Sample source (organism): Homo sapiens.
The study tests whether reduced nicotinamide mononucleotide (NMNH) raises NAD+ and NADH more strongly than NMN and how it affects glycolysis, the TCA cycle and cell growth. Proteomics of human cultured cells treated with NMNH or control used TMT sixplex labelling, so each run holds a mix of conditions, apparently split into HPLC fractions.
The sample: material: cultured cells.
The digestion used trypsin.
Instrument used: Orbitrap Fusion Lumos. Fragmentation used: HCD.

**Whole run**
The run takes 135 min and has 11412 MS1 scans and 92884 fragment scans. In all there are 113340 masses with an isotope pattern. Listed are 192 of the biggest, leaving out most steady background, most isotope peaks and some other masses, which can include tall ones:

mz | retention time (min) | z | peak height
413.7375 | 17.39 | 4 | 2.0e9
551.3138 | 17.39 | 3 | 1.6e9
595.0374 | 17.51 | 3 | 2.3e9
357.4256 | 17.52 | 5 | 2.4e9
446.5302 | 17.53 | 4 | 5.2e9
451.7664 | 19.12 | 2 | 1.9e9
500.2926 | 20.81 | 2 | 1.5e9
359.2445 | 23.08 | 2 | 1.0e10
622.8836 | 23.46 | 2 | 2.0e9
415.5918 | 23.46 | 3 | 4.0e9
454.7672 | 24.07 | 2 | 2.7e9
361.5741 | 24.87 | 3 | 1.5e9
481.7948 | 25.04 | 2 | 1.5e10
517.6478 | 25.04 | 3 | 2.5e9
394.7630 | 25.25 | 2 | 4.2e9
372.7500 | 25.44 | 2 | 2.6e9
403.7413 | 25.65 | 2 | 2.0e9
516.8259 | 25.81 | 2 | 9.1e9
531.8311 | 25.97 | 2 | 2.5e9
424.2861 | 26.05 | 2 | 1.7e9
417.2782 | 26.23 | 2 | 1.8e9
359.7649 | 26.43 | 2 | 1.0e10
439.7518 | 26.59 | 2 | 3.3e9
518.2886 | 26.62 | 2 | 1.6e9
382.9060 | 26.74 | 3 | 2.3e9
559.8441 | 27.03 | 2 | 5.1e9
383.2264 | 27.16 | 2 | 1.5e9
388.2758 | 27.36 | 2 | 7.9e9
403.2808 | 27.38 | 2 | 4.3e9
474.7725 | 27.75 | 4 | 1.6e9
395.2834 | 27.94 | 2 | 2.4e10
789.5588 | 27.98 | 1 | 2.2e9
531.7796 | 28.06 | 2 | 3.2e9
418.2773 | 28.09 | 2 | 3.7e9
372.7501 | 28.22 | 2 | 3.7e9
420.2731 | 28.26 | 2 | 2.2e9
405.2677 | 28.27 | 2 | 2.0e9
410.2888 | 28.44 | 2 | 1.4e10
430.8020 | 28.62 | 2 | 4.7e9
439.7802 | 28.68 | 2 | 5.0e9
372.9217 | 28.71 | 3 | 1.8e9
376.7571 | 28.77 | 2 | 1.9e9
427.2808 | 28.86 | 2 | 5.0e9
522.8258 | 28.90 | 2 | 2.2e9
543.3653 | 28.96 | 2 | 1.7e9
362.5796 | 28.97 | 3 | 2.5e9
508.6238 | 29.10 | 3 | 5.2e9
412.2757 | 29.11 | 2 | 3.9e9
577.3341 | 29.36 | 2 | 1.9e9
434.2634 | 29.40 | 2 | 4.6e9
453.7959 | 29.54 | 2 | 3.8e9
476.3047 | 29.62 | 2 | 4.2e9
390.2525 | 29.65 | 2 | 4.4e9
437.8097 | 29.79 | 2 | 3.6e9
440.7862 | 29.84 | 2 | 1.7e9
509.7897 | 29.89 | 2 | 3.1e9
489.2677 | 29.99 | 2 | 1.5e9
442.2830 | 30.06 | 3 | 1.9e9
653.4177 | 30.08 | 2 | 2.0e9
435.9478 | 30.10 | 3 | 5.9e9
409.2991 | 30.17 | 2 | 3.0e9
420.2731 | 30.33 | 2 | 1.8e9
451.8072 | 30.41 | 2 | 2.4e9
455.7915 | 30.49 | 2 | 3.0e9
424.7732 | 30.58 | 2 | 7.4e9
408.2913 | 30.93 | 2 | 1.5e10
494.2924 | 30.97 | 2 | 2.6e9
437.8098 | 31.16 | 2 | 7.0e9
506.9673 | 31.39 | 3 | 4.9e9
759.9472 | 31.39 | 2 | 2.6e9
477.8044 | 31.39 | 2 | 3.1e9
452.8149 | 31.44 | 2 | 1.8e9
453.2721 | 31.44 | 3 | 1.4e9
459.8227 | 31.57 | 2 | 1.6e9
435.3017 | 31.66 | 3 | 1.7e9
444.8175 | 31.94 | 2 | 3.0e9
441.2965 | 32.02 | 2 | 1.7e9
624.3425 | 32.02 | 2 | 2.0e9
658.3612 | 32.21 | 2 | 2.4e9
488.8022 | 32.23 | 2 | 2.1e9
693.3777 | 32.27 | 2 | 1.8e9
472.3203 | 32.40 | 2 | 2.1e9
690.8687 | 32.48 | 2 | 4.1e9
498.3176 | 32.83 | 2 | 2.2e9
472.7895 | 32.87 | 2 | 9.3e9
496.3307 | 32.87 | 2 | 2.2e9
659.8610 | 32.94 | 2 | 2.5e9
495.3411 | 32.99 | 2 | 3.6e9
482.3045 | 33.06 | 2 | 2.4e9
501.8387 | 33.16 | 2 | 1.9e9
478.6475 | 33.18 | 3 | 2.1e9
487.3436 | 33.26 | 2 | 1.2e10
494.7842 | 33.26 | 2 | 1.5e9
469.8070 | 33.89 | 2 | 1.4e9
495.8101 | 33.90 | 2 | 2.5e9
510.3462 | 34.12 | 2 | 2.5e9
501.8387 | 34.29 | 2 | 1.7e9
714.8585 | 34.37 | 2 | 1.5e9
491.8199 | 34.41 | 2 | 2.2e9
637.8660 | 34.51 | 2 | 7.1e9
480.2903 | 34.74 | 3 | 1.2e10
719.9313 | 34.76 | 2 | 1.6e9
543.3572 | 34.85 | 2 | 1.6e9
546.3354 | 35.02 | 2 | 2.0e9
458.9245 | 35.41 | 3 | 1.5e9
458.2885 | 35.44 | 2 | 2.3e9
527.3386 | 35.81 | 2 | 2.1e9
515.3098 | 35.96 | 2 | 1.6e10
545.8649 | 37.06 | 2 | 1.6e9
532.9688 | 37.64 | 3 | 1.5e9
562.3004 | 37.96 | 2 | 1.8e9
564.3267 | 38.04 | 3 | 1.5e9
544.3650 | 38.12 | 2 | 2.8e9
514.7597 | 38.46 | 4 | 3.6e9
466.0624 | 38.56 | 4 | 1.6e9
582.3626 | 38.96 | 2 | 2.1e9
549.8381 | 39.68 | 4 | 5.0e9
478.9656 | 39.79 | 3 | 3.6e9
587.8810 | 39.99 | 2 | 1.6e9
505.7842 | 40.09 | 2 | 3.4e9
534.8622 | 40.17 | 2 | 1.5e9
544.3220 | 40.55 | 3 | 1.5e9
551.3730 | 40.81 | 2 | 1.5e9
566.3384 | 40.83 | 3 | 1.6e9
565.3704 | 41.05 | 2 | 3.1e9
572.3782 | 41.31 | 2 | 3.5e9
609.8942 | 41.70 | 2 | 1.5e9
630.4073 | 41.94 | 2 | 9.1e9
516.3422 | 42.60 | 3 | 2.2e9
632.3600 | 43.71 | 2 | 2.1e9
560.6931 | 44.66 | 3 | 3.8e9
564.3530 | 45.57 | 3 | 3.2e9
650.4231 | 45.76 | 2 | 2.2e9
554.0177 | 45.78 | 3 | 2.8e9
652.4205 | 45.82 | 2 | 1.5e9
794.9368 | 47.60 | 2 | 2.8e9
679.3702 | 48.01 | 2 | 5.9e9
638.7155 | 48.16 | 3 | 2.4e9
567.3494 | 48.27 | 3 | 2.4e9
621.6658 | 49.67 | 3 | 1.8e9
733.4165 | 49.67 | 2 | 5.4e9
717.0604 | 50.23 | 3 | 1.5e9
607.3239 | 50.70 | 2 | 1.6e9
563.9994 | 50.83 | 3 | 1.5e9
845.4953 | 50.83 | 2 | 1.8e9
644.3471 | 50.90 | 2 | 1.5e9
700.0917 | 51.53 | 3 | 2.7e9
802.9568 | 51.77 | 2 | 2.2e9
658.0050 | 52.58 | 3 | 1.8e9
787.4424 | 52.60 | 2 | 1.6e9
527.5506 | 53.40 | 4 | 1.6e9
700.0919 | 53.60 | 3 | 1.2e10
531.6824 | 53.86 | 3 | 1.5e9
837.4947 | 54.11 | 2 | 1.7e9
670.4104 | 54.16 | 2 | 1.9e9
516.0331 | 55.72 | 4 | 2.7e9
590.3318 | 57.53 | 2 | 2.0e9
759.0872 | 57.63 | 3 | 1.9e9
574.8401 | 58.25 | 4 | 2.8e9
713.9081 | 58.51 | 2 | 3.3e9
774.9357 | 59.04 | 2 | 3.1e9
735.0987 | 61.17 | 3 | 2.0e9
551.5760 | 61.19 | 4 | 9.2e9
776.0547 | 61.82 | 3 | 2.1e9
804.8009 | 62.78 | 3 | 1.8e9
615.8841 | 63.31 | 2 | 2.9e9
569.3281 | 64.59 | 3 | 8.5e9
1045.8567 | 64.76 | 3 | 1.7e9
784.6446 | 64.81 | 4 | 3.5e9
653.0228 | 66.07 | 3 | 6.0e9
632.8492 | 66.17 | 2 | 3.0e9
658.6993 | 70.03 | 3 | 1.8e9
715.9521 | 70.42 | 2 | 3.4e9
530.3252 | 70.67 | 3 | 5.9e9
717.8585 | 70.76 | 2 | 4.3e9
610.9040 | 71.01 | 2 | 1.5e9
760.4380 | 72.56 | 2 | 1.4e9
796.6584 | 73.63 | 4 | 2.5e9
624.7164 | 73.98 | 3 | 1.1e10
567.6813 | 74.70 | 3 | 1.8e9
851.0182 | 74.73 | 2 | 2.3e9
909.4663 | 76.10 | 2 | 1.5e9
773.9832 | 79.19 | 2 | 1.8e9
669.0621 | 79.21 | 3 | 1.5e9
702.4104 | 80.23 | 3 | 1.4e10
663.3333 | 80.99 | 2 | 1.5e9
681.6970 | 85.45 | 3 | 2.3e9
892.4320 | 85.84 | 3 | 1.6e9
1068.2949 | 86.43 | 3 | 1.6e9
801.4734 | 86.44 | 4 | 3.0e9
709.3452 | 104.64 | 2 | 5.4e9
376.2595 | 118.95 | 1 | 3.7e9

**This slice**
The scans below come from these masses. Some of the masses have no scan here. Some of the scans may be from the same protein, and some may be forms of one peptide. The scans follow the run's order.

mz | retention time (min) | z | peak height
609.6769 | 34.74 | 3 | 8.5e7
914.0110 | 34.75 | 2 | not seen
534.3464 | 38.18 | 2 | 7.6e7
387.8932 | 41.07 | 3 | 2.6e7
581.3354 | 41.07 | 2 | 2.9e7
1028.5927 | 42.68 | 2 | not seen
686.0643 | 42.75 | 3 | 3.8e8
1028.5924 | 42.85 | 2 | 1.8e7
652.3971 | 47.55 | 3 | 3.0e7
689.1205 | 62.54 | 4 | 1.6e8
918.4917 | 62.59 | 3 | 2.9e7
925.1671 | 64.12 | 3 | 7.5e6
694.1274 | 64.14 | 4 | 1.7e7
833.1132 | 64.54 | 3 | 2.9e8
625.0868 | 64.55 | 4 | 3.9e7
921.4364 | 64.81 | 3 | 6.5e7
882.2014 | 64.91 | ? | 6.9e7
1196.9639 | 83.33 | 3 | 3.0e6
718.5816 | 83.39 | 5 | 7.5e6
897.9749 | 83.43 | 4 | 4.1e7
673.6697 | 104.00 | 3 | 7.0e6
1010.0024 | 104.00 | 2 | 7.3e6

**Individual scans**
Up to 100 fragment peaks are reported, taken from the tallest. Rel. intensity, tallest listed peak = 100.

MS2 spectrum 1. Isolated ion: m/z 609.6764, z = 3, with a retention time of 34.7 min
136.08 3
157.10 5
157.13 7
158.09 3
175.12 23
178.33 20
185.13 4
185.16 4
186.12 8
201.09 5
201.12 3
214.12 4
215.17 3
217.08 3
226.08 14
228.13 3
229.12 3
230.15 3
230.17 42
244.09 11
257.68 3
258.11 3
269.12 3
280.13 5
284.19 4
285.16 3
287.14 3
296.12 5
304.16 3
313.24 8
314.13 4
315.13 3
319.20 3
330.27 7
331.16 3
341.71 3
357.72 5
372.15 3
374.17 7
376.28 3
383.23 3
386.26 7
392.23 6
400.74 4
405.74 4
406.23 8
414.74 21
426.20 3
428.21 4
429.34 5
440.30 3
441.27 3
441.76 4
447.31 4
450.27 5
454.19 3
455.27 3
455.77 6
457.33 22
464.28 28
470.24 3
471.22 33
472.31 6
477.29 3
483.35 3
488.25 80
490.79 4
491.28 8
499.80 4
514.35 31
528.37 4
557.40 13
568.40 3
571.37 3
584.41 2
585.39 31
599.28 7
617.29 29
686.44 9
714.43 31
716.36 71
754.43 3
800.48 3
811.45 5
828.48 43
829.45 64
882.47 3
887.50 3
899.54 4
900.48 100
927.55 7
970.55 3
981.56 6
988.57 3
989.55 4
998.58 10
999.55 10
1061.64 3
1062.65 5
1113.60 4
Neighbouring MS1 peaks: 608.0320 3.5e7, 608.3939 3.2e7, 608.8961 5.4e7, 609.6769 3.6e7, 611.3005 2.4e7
Assignment: K[TMT6plex]VGAENVAIVEPSER
How sure: 0.80
Competing matches: [TMT6plex]-KVGAENVAIVEPSER (0.20)
Matched peaks under the best match: 157.10 VG internal, 157.13 AI-CO internal, 158.09 y1-NH3, 175.12 y1, 185.13 AI internal, 186.12 NV-CO internal, 201.09 AE internal, 201.12 VE-CO internal, 214.12 NV internal, 217.08 SE internal, 226.08 EN-H2O internal, 228.13 VGA internal, 229.12 VE internal, 230.17 intact tag, 244.09 EN internal, 257.68 b3(2+), 258.11 GAE internal, 284.19 b4-H2O(2+), 285.16 NVA internal, 287.14 y2-NH3, 296.12 EPS-H2O internal, 304.16 y2, 314.13 EPS internal, 315.13 AEN internal, 330.27 a1, 357.72 b5(2+), 372.15 GAEN internal, 374.17 y3-NH3, 405.74 b6-H2O(2+), 406.23 b6-NH3(2+), 414.74 b6(2+), 429.34 a2, 440.30 b2-NH3, 455.27 b7-H2O(2+), 455.77 b7-NH3(2+), 457.33 b2, 464.28 b7(2+), 470.24 y4-H2O, 471.22 y4-NH3, 488.25 y4, 490.79 b8-H2O(2+), 491.28 b8-NH3(2+), 499.80 b8(2+), 514.35 b3, 557.40 a4, 585.39 b4, 599.28 y5-H2O, 617.29 y5, 686.44 a5, 714.43 b5, 716.36 y6, 800.48 a6, 811.45 b6-NH3, 828.48 b6, 829.45 y7, 882.47 y8-H2O, 900.48 y8, 927.55 b7, 981.56 b8-NH3, 998.58 b8, 999.55 y9

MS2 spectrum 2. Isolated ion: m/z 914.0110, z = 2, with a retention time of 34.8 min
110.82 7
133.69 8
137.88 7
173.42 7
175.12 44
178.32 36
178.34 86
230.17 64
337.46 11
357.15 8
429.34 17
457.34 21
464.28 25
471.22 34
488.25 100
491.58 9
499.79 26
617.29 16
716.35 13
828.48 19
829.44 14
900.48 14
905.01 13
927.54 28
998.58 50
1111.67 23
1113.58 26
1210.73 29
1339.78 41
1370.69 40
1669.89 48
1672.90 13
Assignment: K[TMT6plex]VGAENVAIVEPSER
How sure: 0.80
Competing matches: [TMT6plex]-KVGAENVAIVEPSER (0.20)
Matched peaks under the best match: 175.12 y1, 230.17 intact tag, 429.34 a2, 457.34 b2, 464.28 b7(2+), 471.22 y4-NH3, 488.25 y4, 499.79 b8(2+), 617.29 y5, 716.35 y6, 828.48 b6, 829.44 y7, 900.48 y8, 905.01 precursor-H2O(2+), 927.54 b7, 998.58 b8, 1111.67 b9, 1113.58 y10, 1210.73 b10, 1339.78 b11, 1370.69 y13

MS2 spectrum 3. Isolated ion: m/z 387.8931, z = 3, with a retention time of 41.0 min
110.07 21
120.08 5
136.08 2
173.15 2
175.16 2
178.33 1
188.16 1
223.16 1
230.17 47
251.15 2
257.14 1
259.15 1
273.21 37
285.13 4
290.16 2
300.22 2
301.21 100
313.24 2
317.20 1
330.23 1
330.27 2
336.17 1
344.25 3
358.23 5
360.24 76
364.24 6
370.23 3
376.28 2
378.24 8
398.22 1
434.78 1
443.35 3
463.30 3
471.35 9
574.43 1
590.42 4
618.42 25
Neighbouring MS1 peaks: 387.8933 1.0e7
Assignment: K[TMT6plex]LFHLGMS
How sure: 0.45
Competing matches: [TMT6plex]-KLFHLGMS (0.25)
Matched peaks under the best match: 110.07 imm(H), 120.08 imm(F), 230.17 intact tag, 330.27 a1, 378.24 b4(2+), 398.22 LFH internal, 434.78 b5(2+), 443.35 a2, 463.30 b6(2+), 471.35 b2, 590.42 a3, 618.42 b3

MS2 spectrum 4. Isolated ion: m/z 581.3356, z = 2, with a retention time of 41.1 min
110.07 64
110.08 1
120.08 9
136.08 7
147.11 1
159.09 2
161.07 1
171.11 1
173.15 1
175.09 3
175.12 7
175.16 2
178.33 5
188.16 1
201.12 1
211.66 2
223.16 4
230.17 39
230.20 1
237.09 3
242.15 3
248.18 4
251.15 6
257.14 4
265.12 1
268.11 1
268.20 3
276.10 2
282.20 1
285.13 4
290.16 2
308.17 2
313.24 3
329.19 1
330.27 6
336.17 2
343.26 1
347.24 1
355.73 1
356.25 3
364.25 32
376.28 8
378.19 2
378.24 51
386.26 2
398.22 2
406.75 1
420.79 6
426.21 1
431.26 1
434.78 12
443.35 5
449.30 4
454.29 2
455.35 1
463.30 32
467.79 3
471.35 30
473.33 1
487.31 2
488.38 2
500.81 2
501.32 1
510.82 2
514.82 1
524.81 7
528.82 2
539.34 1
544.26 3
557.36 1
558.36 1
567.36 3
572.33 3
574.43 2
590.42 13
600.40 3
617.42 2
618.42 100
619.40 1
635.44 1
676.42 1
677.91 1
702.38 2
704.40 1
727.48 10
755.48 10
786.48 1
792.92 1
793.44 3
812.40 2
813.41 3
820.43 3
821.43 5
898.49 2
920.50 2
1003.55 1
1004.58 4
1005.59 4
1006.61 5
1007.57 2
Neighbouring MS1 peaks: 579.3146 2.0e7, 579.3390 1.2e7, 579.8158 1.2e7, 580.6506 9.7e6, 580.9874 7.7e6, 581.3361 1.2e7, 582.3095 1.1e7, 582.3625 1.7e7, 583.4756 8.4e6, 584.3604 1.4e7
Assignment: K[TMT6plex]LFHLGMS
How sure: 0.20
Competing matches: [TMT6plex]-KLFHLGMS (0.10)
Matched peaks under the best match: 110.07 imm(H), 120.08 imm(F), 171.11 LG internal, 223.16 HL-CO internal, 230.17 intact tag, 237.09 y2, 251.15 HL internal, 257.14 FH-CO internal, 276.10 y3-H2O, 285.13 FH internal, 308.17 HLG internal, 330.27 a1, 378.24 b4(2+), 398.22 LFH internal, 434.78 b5(2+), 443.35 a2, 454.29 b6-H2O(2+), 463.30 b6(2+), 471.35 b2, 528.82 b7(2+), 544.26 y5, 572.33 precursor-H2O(2+), 590.42 a3, 600.40 b3-H2O, 618.42 b3, 727.48 a4, 755.48 b4

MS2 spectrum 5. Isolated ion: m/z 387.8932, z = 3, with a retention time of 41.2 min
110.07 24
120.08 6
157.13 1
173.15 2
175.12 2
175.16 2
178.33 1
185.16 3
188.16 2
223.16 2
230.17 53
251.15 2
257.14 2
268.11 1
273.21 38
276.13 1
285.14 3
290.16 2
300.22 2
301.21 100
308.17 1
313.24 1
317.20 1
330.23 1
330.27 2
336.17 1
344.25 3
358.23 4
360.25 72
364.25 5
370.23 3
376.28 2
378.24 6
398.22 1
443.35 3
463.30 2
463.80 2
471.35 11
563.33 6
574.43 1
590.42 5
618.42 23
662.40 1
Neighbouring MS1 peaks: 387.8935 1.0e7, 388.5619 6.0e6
Assignment: K[TMT6plex]LFHLGMS
How sure: 0.30
Competing matches: [TMT6plex]-KLFHLGMS (0.10)
Matched peaks under the best match: 110.07 imm(H), 120.08 imm(F), 230.17 intact tag, 330.27 a1, 378.24 b4(2+), 443.35 a2, 463.30 b6(2+), 463.80 b6(2+)+i, 471.35 b2, 590.42 a3, 618.42 b3

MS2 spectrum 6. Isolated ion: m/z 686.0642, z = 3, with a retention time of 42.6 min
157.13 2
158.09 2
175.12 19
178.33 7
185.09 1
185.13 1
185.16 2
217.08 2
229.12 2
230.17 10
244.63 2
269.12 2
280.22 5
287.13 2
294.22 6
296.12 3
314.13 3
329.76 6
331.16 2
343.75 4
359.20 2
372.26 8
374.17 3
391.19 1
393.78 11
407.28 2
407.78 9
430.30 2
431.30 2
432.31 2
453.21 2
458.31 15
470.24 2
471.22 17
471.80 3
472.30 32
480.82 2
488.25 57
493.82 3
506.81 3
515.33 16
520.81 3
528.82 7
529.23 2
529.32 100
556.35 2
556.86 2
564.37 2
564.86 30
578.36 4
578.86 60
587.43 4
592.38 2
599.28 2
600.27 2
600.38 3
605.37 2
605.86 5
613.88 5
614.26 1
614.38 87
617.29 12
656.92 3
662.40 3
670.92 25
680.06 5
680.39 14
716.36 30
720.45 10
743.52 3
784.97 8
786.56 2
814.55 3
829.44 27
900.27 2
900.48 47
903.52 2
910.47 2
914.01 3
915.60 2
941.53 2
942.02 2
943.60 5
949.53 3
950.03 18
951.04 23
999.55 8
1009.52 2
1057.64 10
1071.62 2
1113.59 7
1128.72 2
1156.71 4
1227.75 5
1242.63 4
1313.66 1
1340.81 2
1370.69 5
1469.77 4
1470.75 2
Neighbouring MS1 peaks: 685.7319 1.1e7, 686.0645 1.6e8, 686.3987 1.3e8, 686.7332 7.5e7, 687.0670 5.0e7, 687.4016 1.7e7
Assignment: [TMT6plex]-K[TMT6plex]VGAENVAIVEPSER
How sure: 0.99
Matched peaks: 157.13 AI-CO internal, 158.09 y1-NH3, 175.12 y1, 185.09 PS internal, 185.13 AI internal, 217.08 SE internal, 229.12 VE internal, 230.17 intact tag, 244.63 y4(2+), 287.13 y2-NH3, 294.22 b1(2+), 296.12 EPS-H2O internal, 314.13 EPS internal, 343.75 b2(2+), 372.26 b3(2+), 374.17 y3-NH3, 391.19 y3, 407.78 b4(2+), 470.24 y4-H2O, 471.22 y4-NH3, 472.30 b5(2+), 488.25 y4, 520.81 b6-NH3(2+), 529.32 b6(2+), 578.86 b7(2+), 587.43 b1, 599.28 y5-H2O, 600.27 y5-NH3, 605.37 b8-H2O(2+), 605.86 b8-NH3(2+), 614.38 b8(2+), 617.29 y5, 662.40 b9-NH3(2+), 670.92 b9(2+), 680.06 precursor-H2O(3+), 680.39 precursor-NH3(3+), 716.36 y6, 720.45 b10(2+), 743.52 b3, 784.97 b11(2+), 786.56 a4, 814.55 b4, 829.44 y7, 900.48 y8, 915.60 a5, 941.53 b14(2+), 943.60 b5, 999.55 y9, 1057.64 b6, 1113.59 y10, 1128.72 a7, 1156.71 b7, 1227.75 b8, 1242.63 y11, 1370.69 y13, 1469.77 y14

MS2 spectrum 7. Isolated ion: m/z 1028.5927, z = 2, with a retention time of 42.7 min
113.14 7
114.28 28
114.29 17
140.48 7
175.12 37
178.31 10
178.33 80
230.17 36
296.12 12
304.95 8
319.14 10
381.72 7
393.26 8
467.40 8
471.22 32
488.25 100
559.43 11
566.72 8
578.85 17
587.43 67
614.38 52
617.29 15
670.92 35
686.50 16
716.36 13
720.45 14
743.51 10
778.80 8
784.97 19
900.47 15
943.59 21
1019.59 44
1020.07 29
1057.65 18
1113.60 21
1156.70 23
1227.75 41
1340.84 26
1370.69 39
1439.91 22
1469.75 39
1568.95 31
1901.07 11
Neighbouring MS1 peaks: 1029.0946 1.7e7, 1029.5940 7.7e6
The same neutral mass as scan 6, in a different charge state and at about the same time. The peaks in common include scan 6's y1, y4, y5, y6, y8, y10, y13 and y14.
Assignment: [TMT6plex]-K[TMT6plex]VGAENVAIVEPSER
How sure: 0.99
Matched peaks: 175.12 y1, 230.17 intact tag, 471.22 y4-NH3, 488.25 y4, 559.43 a1, 578.85 b7(2+), 587.43 b1, 614.38 b8(2+), 617.29 y5, 670.92 b9(2+), 686.50 b2, 716.36 y6, 720.45 b10(2+), 743.51 b3, 784.97 b11(2+), 900.47 y8, 943.59 b5, 1019.59 precursor-H2O(2+), 1020.07 precursor-NH3(2+), 1057.65 b6, 1113.60 y10, 1156.70 b7, 1227.75 b8, 1340.84 b9, 1370.69 y13, 1439.91 b10, 1469.75 y14, 1568.95 b11

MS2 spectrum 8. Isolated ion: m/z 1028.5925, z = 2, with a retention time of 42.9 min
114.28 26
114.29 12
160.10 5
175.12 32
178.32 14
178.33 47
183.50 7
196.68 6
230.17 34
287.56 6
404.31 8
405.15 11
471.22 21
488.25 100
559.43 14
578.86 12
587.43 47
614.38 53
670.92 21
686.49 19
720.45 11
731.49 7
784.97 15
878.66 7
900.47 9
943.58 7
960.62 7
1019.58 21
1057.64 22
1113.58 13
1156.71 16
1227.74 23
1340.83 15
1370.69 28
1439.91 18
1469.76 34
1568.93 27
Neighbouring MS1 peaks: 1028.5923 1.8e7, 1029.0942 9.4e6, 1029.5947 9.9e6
The same neutral mass as scan 6, in a different charge state and at about the same time. Recurring here: that scan's b10(2+), b11(2+), y1, y4, y8, y10, y13 and y14.
Assignment: [TMT6plex]-K[TMT6plex]VGAENVAIVEPSER
How sure: 0.99
Matched peaks: 175.12 y1, 230.17 intact tag, 471.22 y4-NH3, 488.25 y4, 559.43 a1, 578.86 b7(2+), 587.43 b1, 614.38 b8(2+), 670.92 b9(2+), 686.49 b2, 720.45 b10(2+), 784.97 b11(2+), 900.47 y8, 943.58 b5, 1019.58 precursor-H2O(2+), 1057.64 b6, 1113.58 y10, 1156.71 b7, 1227.74 b8, 1340.83 b9, 1370.69 y13, 1439.91 b10, 1469.76 y14, 1568.93 b11

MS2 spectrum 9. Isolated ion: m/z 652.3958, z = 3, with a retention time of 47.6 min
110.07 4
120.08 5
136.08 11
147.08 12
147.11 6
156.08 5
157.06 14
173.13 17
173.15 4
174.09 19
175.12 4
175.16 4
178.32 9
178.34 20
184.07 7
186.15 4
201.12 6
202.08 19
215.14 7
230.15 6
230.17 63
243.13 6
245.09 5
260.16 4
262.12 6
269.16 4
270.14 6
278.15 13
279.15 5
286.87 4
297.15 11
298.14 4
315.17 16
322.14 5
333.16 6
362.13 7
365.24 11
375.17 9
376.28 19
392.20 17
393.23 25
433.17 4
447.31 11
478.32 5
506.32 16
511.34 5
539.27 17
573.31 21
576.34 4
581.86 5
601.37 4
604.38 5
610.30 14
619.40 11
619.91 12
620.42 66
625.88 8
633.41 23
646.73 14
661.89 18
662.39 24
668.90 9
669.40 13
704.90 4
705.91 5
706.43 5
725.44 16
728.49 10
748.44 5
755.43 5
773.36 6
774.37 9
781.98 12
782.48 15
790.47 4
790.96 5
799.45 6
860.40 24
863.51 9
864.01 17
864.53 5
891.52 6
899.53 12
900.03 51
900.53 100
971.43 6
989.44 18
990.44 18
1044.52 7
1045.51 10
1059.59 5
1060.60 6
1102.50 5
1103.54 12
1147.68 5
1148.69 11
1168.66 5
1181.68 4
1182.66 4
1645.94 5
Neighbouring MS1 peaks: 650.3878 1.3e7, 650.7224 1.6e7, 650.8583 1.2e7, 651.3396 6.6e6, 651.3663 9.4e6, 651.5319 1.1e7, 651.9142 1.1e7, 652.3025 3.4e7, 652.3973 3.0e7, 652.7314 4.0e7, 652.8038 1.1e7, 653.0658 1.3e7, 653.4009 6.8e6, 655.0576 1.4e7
Assignment: [TMT6plex]-YILSSGK[TMT6plex]DSVAK[TMT6plex]
How sure: 0.99
Matched peaks: 136.08 imm(Y), 230.17 intact tag, 365.24 a1, 376.28 y1, 393.23 b1, 447.31 y2, 478.32 a2, 506.32 b2, 581.86 y7(2+), 604.38 b7(2+), 619.40 b3, 633.41 y4, 646.73 precursor-NH3(3+), 661.89 b8(2+), 662.39 b8(2+)+i, 668.90 y9(2+), 669.40 y9(2+)+i, 706.43 b4, 725.44 y10(2+), 748.44 y5, 781.98 y11(2+), 782.48 y11(2+)+i

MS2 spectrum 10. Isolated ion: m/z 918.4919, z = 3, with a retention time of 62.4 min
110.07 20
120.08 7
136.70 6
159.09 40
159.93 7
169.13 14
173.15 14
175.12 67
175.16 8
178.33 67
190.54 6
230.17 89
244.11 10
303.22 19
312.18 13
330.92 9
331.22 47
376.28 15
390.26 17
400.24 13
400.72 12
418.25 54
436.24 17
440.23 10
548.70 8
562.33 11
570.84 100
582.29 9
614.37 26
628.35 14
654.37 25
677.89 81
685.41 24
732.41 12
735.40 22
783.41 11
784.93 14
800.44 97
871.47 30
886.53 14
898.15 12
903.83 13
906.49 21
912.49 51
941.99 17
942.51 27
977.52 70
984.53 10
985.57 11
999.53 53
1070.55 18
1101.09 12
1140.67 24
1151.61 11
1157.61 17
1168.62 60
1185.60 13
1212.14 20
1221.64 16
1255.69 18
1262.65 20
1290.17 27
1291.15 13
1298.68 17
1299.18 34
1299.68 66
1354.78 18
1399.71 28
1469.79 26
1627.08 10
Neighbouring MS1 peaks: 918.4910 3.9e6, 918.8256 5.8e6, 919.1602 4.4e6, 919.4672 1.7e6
Assignment: [TMT6plex]-TSPVADAAGWVDVDK[TMT6plex]ETLQHR
How sure: 0.99
Matched peaks: 110.07 imm(H), 159.09 imm(W), 175.12 y1, 230.17 intact tag, 244.11 GW internal, 303.22 a1, 312.18 y2, 331.22 b1, 390.26 a2, 400.24 b2-H2O, 418.25 b2, 440.23 y3, 562.33 y7-NH3(2+), 570.84 y7(2+), 614.37 b4, 628.35 y8(2+), 654.37 y5, 677.89 y9(2+), 685.41 b5, 735.40 y10(2+), 783.41 y6, 784.93 y11(2+), 800.44 b6, 871.47 b7, 906.49 y13(2+), 912.49 precursor-H2O(3+), 941.99 y14(2+), 942.51 b8, 977.52 y15(2+), 999.53 b9, 1070.55 y17(2+), 1101.09 b17(2+), 1140.67 y7, 1157.61 b18(2+), 1168.62 y19(2+), 1185.60 b10, 1212.14 y20(2+), 1221.64 b19(2+), 1255.69 y8, 1290.17 b20(2+), 1354.78 y9, 1399.71 b12, 1469.79 y10

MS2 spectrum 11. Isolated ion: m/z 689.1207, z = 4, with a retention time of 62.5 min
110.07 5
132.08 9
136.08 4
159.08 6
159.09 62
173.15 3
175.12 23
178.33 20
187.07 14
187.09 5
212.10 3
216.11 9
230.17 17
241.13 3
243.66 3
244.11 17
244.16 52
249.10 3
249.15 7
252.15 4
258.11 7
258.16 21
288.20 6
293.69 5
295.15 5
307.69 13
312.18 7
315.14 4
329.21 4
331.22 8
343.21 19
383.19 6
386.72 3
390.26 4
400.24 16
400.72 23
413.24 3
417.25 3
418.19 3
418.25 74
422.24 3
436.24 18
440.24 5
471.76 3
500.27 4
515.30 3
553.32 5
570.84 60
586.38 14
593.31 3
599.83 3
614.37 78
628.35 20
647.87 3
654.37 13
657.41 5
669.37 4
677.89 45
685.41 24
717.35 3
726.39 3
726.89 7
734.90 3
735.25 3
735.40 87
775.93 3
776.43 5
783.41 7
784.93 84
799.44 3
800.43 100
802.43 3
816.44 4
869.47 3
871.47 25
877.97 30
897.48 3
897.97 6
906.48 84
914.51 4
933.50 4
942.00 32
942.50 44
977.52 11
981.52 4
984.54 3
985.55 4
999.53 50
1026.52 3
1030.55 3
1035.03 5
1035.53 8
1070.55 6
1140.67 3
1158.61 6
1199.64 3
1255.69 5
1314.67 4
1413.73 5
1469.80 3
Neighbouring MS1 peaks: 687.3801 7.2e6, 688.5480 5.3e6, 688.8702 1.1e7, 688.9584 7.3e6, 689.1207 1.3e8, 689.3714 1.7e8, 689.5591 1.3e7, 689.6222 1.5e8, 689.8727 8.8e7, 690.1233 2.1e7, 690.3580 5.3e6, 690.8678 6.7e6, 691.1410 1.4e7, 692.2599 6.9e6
The same neutral mass as scan 10, in a different charge state and at about the same time. Shared peaks include scan 10's y9(2+), y10, y10(2+), y11(2+), y13(2+), y14(2+), y15(2+) and y17(2+).
Assignment: [TMT6plex]-TSPVADAAGWVDVDK[TMT6plex]ETLQHR
How sure: 0.99
Matched peaks: 110.07 imm(H), 159.08 AD-CO internal, 159.09 imm(W), 175.12 y1, 187.07 AD internal, 216.11 GW-CO internal, 230.17 intact tag, 244.11 GW internal, 258.11 ADA internal, 295.15 y2-NH3, 312.18 y2, 315.14 AGW internal, 331.22 b1, 383.19 PVAD internal, 390.26 a2, 400.24 b2-H2O, 418.25 b2, 440.24 y3, 515.30 b3, 553.32 y4, 570.84 y7(2+), 586.38 a4, 614.37 b4, 628.35 y8(2+), 654.37 y5, 657.41 a5, 669.37 y9-NH3(2+), 677.89 y9(2+), 685.41 b5, 726.39 y10-H2O(2+), 726.89 y10-NH3(2+), 735.40 y10(2+), 775.93 y11-H2O(2+), 776.43 y11-H2O(2+)+i, 783.41 y6, 784.93 y11(2+), 800.43 b6, 871.47 b7, 877.97 y12(2+), 897.48 y13-H2O(2+), 897.97 y13-NH3(2+), 906.48 y13(2+), 914.51 a8, 942.00 y14(2+), 942.50 b8, 977.52 y15(2+), 981.52 b9-H2O, 999.53 b9, 1026.52 y16-NH3(2+), 1035.03 y16(2+), 1035.53 y16(2+)+i, 1070.55 y17(2+), 1140.67 y7, 1255.69 y8, 1469.80 y10

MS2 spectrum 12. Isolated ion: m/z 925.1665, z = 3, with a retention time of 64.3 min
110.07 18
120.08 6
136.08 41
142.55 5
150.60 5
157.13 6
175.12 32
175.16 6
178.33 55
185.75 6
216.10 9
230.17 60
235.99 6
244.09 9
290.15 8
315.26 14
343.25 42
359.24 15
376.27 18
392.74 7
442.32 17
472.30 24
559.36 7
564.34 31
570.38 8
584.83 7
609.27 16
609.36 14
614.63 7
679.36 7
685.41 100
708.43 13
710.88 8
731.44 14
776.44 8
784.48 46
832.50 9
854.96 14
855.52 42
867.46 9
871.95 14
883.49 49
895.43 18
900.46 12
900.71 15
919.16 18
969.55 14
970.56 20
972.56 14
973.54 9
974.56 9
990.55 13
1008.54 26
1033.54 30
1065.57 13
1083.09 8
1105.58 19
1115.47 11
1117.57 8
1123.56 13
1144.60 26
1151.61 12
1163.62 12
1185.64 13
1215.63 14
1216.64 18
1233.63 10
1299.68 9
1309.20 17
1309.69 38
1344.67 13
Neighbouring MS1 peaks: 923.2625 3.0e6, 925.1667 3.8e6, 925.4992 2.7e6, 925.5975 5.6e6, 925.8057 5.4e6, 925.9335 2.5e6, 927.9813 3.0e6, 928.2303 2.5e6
Assignment: [TMT6plex]-LEHVVEEEK[TMT6plex]VDISEDGMK[TMT6plex]
How sure: 0.99
Matched peaks: 110.07 imm(H), 230.17 intact tag, 315.26 a1, 343.25 b1, 359.24 y1-NH3, 376.27 y1, 472.30 b2, 564.34 y3, 609.36 b3, 679.36 y4, 708.43 b4, 776.44 b9(2+), 854.96 y11(2+), 883.49 b11(2+), 895.43 y6, 919.16 precursor-H2O(3+), 974.56 b13-H2O(2+), 1008.54 y7, 1033.54 y14(2+), 1065.57 b7, 1083.09 y15(2+), 1105.58 b15(2+), 1123.56 y8, 1151.61 y16(2+)

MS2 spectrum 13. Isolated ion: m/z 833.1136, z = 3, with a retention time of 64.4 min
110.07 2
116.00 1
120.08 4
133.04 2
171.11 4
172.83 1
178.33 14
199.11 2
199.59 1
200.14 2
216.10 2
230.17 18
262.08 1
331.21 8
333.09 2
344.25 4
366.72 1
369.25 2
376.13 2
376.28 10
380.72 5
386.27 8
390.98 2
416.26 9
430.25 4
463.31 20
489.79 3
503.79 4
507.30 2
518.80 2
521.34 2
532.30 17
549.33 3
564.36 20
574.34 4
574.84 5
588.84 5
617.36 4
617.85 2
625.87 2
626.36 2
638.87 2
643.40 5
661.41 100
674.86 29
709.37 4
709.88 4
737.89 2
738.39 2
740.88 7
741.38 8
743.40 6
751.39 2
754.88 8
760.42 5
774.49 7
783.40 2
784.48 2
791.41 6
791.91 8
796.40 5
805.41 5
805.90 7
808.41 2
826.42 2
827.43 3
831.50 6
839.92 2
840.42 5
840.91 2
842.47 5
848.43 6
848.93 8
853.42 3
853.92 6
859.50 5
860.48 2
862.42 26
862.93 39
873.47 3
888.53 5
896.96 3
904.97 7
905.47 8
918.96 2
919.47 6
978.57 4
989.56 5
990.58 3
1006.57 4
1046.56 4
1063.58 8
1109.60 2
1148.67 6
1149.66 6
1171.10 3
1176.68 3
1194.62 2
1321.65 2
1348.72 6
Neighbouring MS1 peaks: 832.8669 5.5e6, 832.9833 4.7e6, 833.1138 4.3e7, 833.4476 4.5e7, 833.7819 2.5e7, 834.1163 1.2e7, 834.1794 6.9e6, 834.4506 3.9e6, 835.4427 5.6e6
Assignment: [TMT6plex]-RYPNVFGIGDC[Carbamidomethyl]TNLPTSK[TMT6plex]
How sure: 0.99
Matched peaks: 120.08 imm(F), 133.04 imm(C(cam)), 171.11 GI internal, 199.11 PT internal, 216.10 TN internal, 230.17 intact tag, 262.08 C[Carbamidomethyl]T internal, 331.21 y4(2+), 376.13 C[Carbamidomethyl]TN internal, 376.28 y1, 380.72 b4(2+), 386.27 b1, 430.25 b5(2+), 463.31 y2, 503.79 b6(2+), 521.34 a2, 532.30 b7(2+), 549.33 b2, 564.36 y3, 588.84 b8(2+), 643.40 y4-H2O, 661.41 y4, 674.86 b10(2+), 709.37 y11-NH3(2+), 709.88 y11-NH3(2+)+i, 743.40 b4-NH3, 754.88 b11(2+), 760.42 b4, 774.49 y5, 796.40 b12-H2O(2+), 805.41 b12(2+), 805.90 b12(2+)+i, 827.43 precursor-NH3(3+), 831.50 a5, 842.47 b5-NH3, 853.42 b13-H2O(2+), 853.92 b13-NH3(2+), 859.50 b5, 862.42 b13(2+), 862.93 b13(2+)+i, 888.53 y6, 918.96 b14(2+), 978.57 a6, 1006.57 b6, 1046.56 b7-NH3, 1063.58 b7, 1148.67 a8, 1176.68 b8, 1321.65 y10, 1348.72 b10

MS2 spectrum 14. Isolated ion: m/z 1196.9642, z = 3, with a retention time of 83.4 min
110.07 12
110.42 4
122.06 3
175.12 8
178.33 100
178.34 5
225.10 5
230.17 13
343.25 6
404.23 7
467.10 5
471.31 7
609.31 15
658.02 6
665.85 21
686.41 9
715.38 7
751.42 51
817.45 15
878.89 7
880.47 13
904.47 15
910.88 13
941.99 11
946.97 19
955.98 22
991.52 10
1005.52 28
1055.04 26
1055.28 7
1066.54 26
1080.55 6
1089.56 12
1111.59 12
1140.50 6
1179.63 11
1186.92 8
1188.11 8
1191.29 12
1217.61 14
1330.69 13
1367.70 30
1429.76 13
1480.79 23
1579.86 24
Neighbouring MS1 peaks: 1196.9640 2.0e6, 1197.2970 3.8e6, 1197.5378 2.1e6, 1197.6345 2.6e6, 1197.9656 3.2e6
Assignment: [TMT6plex]-LQSQMSGQQLVEQSHVVLSTLWEPHITQR
How sure: 0.99
Matched peaks: 110.07 imm(H), 175.12 y1, 225.10 SH internal, 230.17 intact tag, 343.25 b1, 404.23 y3, 471.31 b2, 686.41 b4, 751.42 y6, 817.45 b5, 880.47 y7, 904.47 b6, 946.97 b15-H2O(2+), 955.98 b15(2+), 1005.52 b16(2+), 1055.04 b17(2+), 1066.54 y8, 1080.55 y18(2+), 1089.56 b8, 1111.59 b18(2+), 1179.63 y9, 1191.29 precursor-NH3(3+), 1217.61 b9, 1330.69 b10, 1367.70 y11, 1429.76 b11, 1480.79 y12, 1579.86 y13

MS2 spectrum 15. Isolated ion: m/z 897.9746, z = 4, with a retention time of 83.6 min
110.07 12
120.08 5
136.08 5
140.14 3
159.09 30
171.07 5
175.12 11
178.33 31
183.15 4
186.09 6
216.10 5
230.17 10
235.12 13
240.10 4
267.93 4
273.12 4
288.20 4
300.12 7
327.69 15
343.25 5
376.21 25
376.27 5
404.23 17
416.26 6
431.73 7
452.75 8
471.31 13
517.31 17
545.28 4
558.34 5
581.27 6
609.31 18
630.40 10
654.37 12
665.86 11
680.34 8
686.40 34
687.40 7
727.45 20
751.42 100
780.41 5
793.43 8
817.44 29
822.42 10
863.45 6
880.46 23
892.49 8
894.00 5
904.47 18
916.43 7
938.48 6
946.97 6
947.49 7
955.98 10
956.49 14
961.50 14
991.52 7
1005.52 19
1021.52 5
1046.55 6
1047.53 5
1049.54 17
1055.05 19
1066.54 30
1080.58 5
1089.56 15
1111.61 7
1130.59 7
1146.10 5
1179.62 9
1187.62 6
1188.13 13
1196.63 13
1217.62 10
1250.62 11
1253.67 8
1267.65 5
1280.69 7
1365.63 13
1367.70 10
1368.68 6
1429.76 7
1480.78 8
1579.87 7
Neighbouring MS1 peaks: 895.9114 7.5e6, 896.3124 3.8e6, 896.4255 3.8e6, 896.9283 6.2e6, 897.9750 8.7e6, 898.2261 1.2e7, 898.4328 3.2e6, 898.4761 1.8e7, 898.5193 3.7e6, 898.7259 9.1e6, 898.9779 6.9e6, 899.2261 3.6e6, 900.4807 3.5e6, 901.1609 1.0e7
Same neutral mass as scan 14, in a different charge state and at about the same time. Shared peaks include that scan's y3, y6, y7, y8, y9, y11, y12 and y13.
Assignment: [TMT6plex]-LQSQMSGQQLVEQSHVVLSTLWEPHITQR
How sure: 0.99
Matched peaks: 110.07 imm(H), 159.09 imm(W), 175.12 y1, 186.09 GQ internal, 230.17 intact tag, 235.12 PH internal, 273.12 SGQ internal, 327.69 y5(2+), 343.25 b1, 376.21 y6(2+), 404.23 y3, 431.73 y7-H2O(2+), 471.31 b2, 517.31 y4, 558.34 b3, 654.37 y5, 686.40 b4, 751.42 y6, 817.44 b5, 863.45 y7-NH3, 880.46 y7, 904.47 b6, 946.97 b15-H2O(2+), 955.98 b15(2+), 956.49 b15(2+)+i, 961.50 b7, 1005.52 b16(2+), 1046.55 b17-NH3(2+), 1055.05 b17(2+), 1066.54 y8, 1080.58 y18(2+), 1089.56 b8, 1111.61 b18(2+), 1146.10 b19-H2O(2+), 1179.62 y9, 1196.63 b20-H2O(2+), 1217.62 b9, 1253.67 b21-NH3(2+), 1280.69 y10, 1367.70 y11, 1429.76 b11, 1480.78 y12, 1579.87 y13

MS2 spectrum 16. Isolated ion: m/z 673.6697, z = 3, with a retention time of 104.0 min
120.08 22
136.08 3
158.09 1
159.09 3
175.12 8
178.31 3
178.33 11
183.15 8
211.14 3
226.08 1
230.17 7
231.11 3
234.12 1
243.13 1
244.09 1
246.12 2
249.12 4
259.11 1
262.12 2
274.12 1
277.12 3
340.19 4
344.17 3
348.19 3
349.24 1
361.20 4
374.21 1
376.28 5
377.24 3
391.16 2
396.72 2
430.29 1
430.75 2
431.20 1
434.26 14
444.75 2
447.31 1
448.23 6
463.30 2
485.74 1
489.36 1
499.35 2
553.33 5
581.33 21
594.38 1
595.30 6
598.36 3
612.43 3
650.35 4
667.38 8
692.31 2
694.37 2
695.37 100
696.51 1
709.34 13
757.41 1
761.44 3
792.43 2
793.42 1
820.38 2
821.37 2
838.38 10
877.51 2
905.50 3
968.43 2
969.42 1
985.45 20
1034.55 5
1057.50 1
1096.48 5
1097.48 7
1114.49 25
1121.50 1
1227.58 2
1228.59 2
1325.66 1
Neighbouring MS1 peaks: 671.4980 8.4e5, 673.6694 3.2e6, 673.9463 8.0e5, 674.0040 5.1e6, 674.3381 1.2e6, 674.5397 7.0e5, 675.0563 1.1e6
Assignment: [TMT6plex]-FGFNPLEFENFSWR
How sure: 0.99
Matched peaks: 120.08 imm(F), 158.09 y1-NH3, 159.09 imm(W), 175.12 y1, 183.15 PL-CO internal, 211.14 PL internal, 226.08 EN-H2O internal, 230.17 intact tag, 234.12 FN-CO internal, 243.13 LE internal, 244.09 EN internal, 246.12 SW-CO internal, 249.12 EF-CO internal, 259.11 EF-H2O internal, 262.12 FN internal, 274.12 SW internal, 277.12 EF internal, 340.19 PLE internal, 344.17 y2-NH3, 349.24 a1, 361.20 y2, 377.24 b1, 391.16 FEN internal, 431.20 y3-NH3, 434.26 b2, 448.23 y3, 553.33 a3, 581.33 b3, 595.30 y4, 667.38 a4, 692.31 y5-NH3, 695.37 b4, 709.34 y5, 792.43 b5, 820.38 y6-H2O, 838.38 y6, 877.51 a6, 905.50 b6, 968.43 y7-NH3, 985.45 y7, 1034.55 b7, 1096.48 y8-H2O, 1097.48 y8-H2O+i, 1114.49 y8, 1227.58 y9, 1228.59 y9+i

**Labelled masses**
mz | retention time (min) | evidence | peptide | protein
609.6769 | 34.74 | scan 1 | K[TMT6plex]VGAENVAIVEPSER (site uncertain) | SQOR
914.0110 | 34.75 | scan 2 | K[TMT6plex]VGAENVAIVEPSER (site uncertain) | SQOR
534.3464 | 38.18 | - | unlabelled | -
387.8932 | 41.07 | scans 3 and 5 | K[TMT6plex]LFHLGMS (only a guess) | SQOR, if the peptide is right
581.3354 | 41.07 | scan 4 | K[TMT6plex]LFHLGMS (only a guess) | SQOR, if the peptide is right
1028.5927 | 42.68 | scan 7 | [TMT6plex]-K[TMT6plex]VGAENVAIVEPSER | SQOR
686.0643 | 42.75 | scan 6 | [TMT6plex]-K[TMT6plex]VGAENVAIVEPSER | SQOR
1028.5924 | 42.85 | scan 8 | [TMT6plex]-K[TMT6plex]VGAENVAIVEPSER | SQOR
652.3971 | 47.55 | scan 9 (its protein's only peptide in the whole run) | [TMT6plex]-YILSSGK[TMT6plex]DSVAK[TMT6plex] | CSTF1 (rests on one peptide)
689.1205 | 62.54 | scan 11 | [TMT6plex]-TSPVADAAGWVDVDK[TMT6plex]ETLQHR | SQOR
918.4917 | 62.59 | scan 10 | [TMT6plex]-TSPVADAAGWVDVDK[TMT6plex]ETLQHR | SQOR
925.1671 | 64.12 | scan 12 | [TMT6plex]-LEHVVEEEK[TMT6plex]VDISEDGMK[TMT6plex] | RFC5
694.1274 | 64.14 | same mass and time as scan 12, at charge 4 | [TMT6plex]-LEHVVEEEK[TMT6plex]VDISEDGMK[TMT6plex] | RFC5
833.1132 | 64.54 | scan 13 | [TMT6plex]-RYPNVFGIGDC[Carbamidomethyl]TNLPTSK[TMT6plex] | SQOR
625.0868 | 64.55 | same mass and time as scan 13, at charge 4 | [TMT6plex]-RYPNVFGIGDC[Carbamidomethyl]TNLPTSK[TMT6plex] | SQOR
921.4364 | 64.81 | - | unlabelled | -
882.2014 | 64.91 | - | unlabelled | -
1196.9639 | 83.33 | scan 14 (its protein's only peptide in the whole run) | [TMT6plex]-LQSQMSGQQLVEQSHVVLSTLWEPHITQR | COASY (rests on one peptide)
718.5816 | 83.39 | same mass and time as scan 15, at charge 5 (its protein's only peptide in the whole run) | [TMT6plex]-LQSQMSGQQLVEQSHVVLSTLWEPHITQR | COASY (rests on one peptide)
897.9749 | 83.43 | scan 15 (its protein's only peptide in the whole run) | [TMT6plex]-LQSQMSGQQLVEQSHVVLSTLWEPHITQR | COASY (rests on one peptide)
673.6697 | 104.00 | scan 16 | [TMT6plex]-FGFNPLEFENFSWR | LAMA5
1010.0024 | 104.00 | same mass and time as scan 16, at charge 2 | [TMT6plex]-FGFNPLEFENFSWR | LAMA5

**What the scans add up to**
- Scans 1, 2, 6, 7, 8, 10, 11 and 13: 3 peptides of Sulfide:quinone oxidoreductase, mitochondrial (SQOR, Q9Y6N5). These scans cover residues 65-79 and 306-344 of its 450 residues. Scans 3, 4 and 5 may belong here too.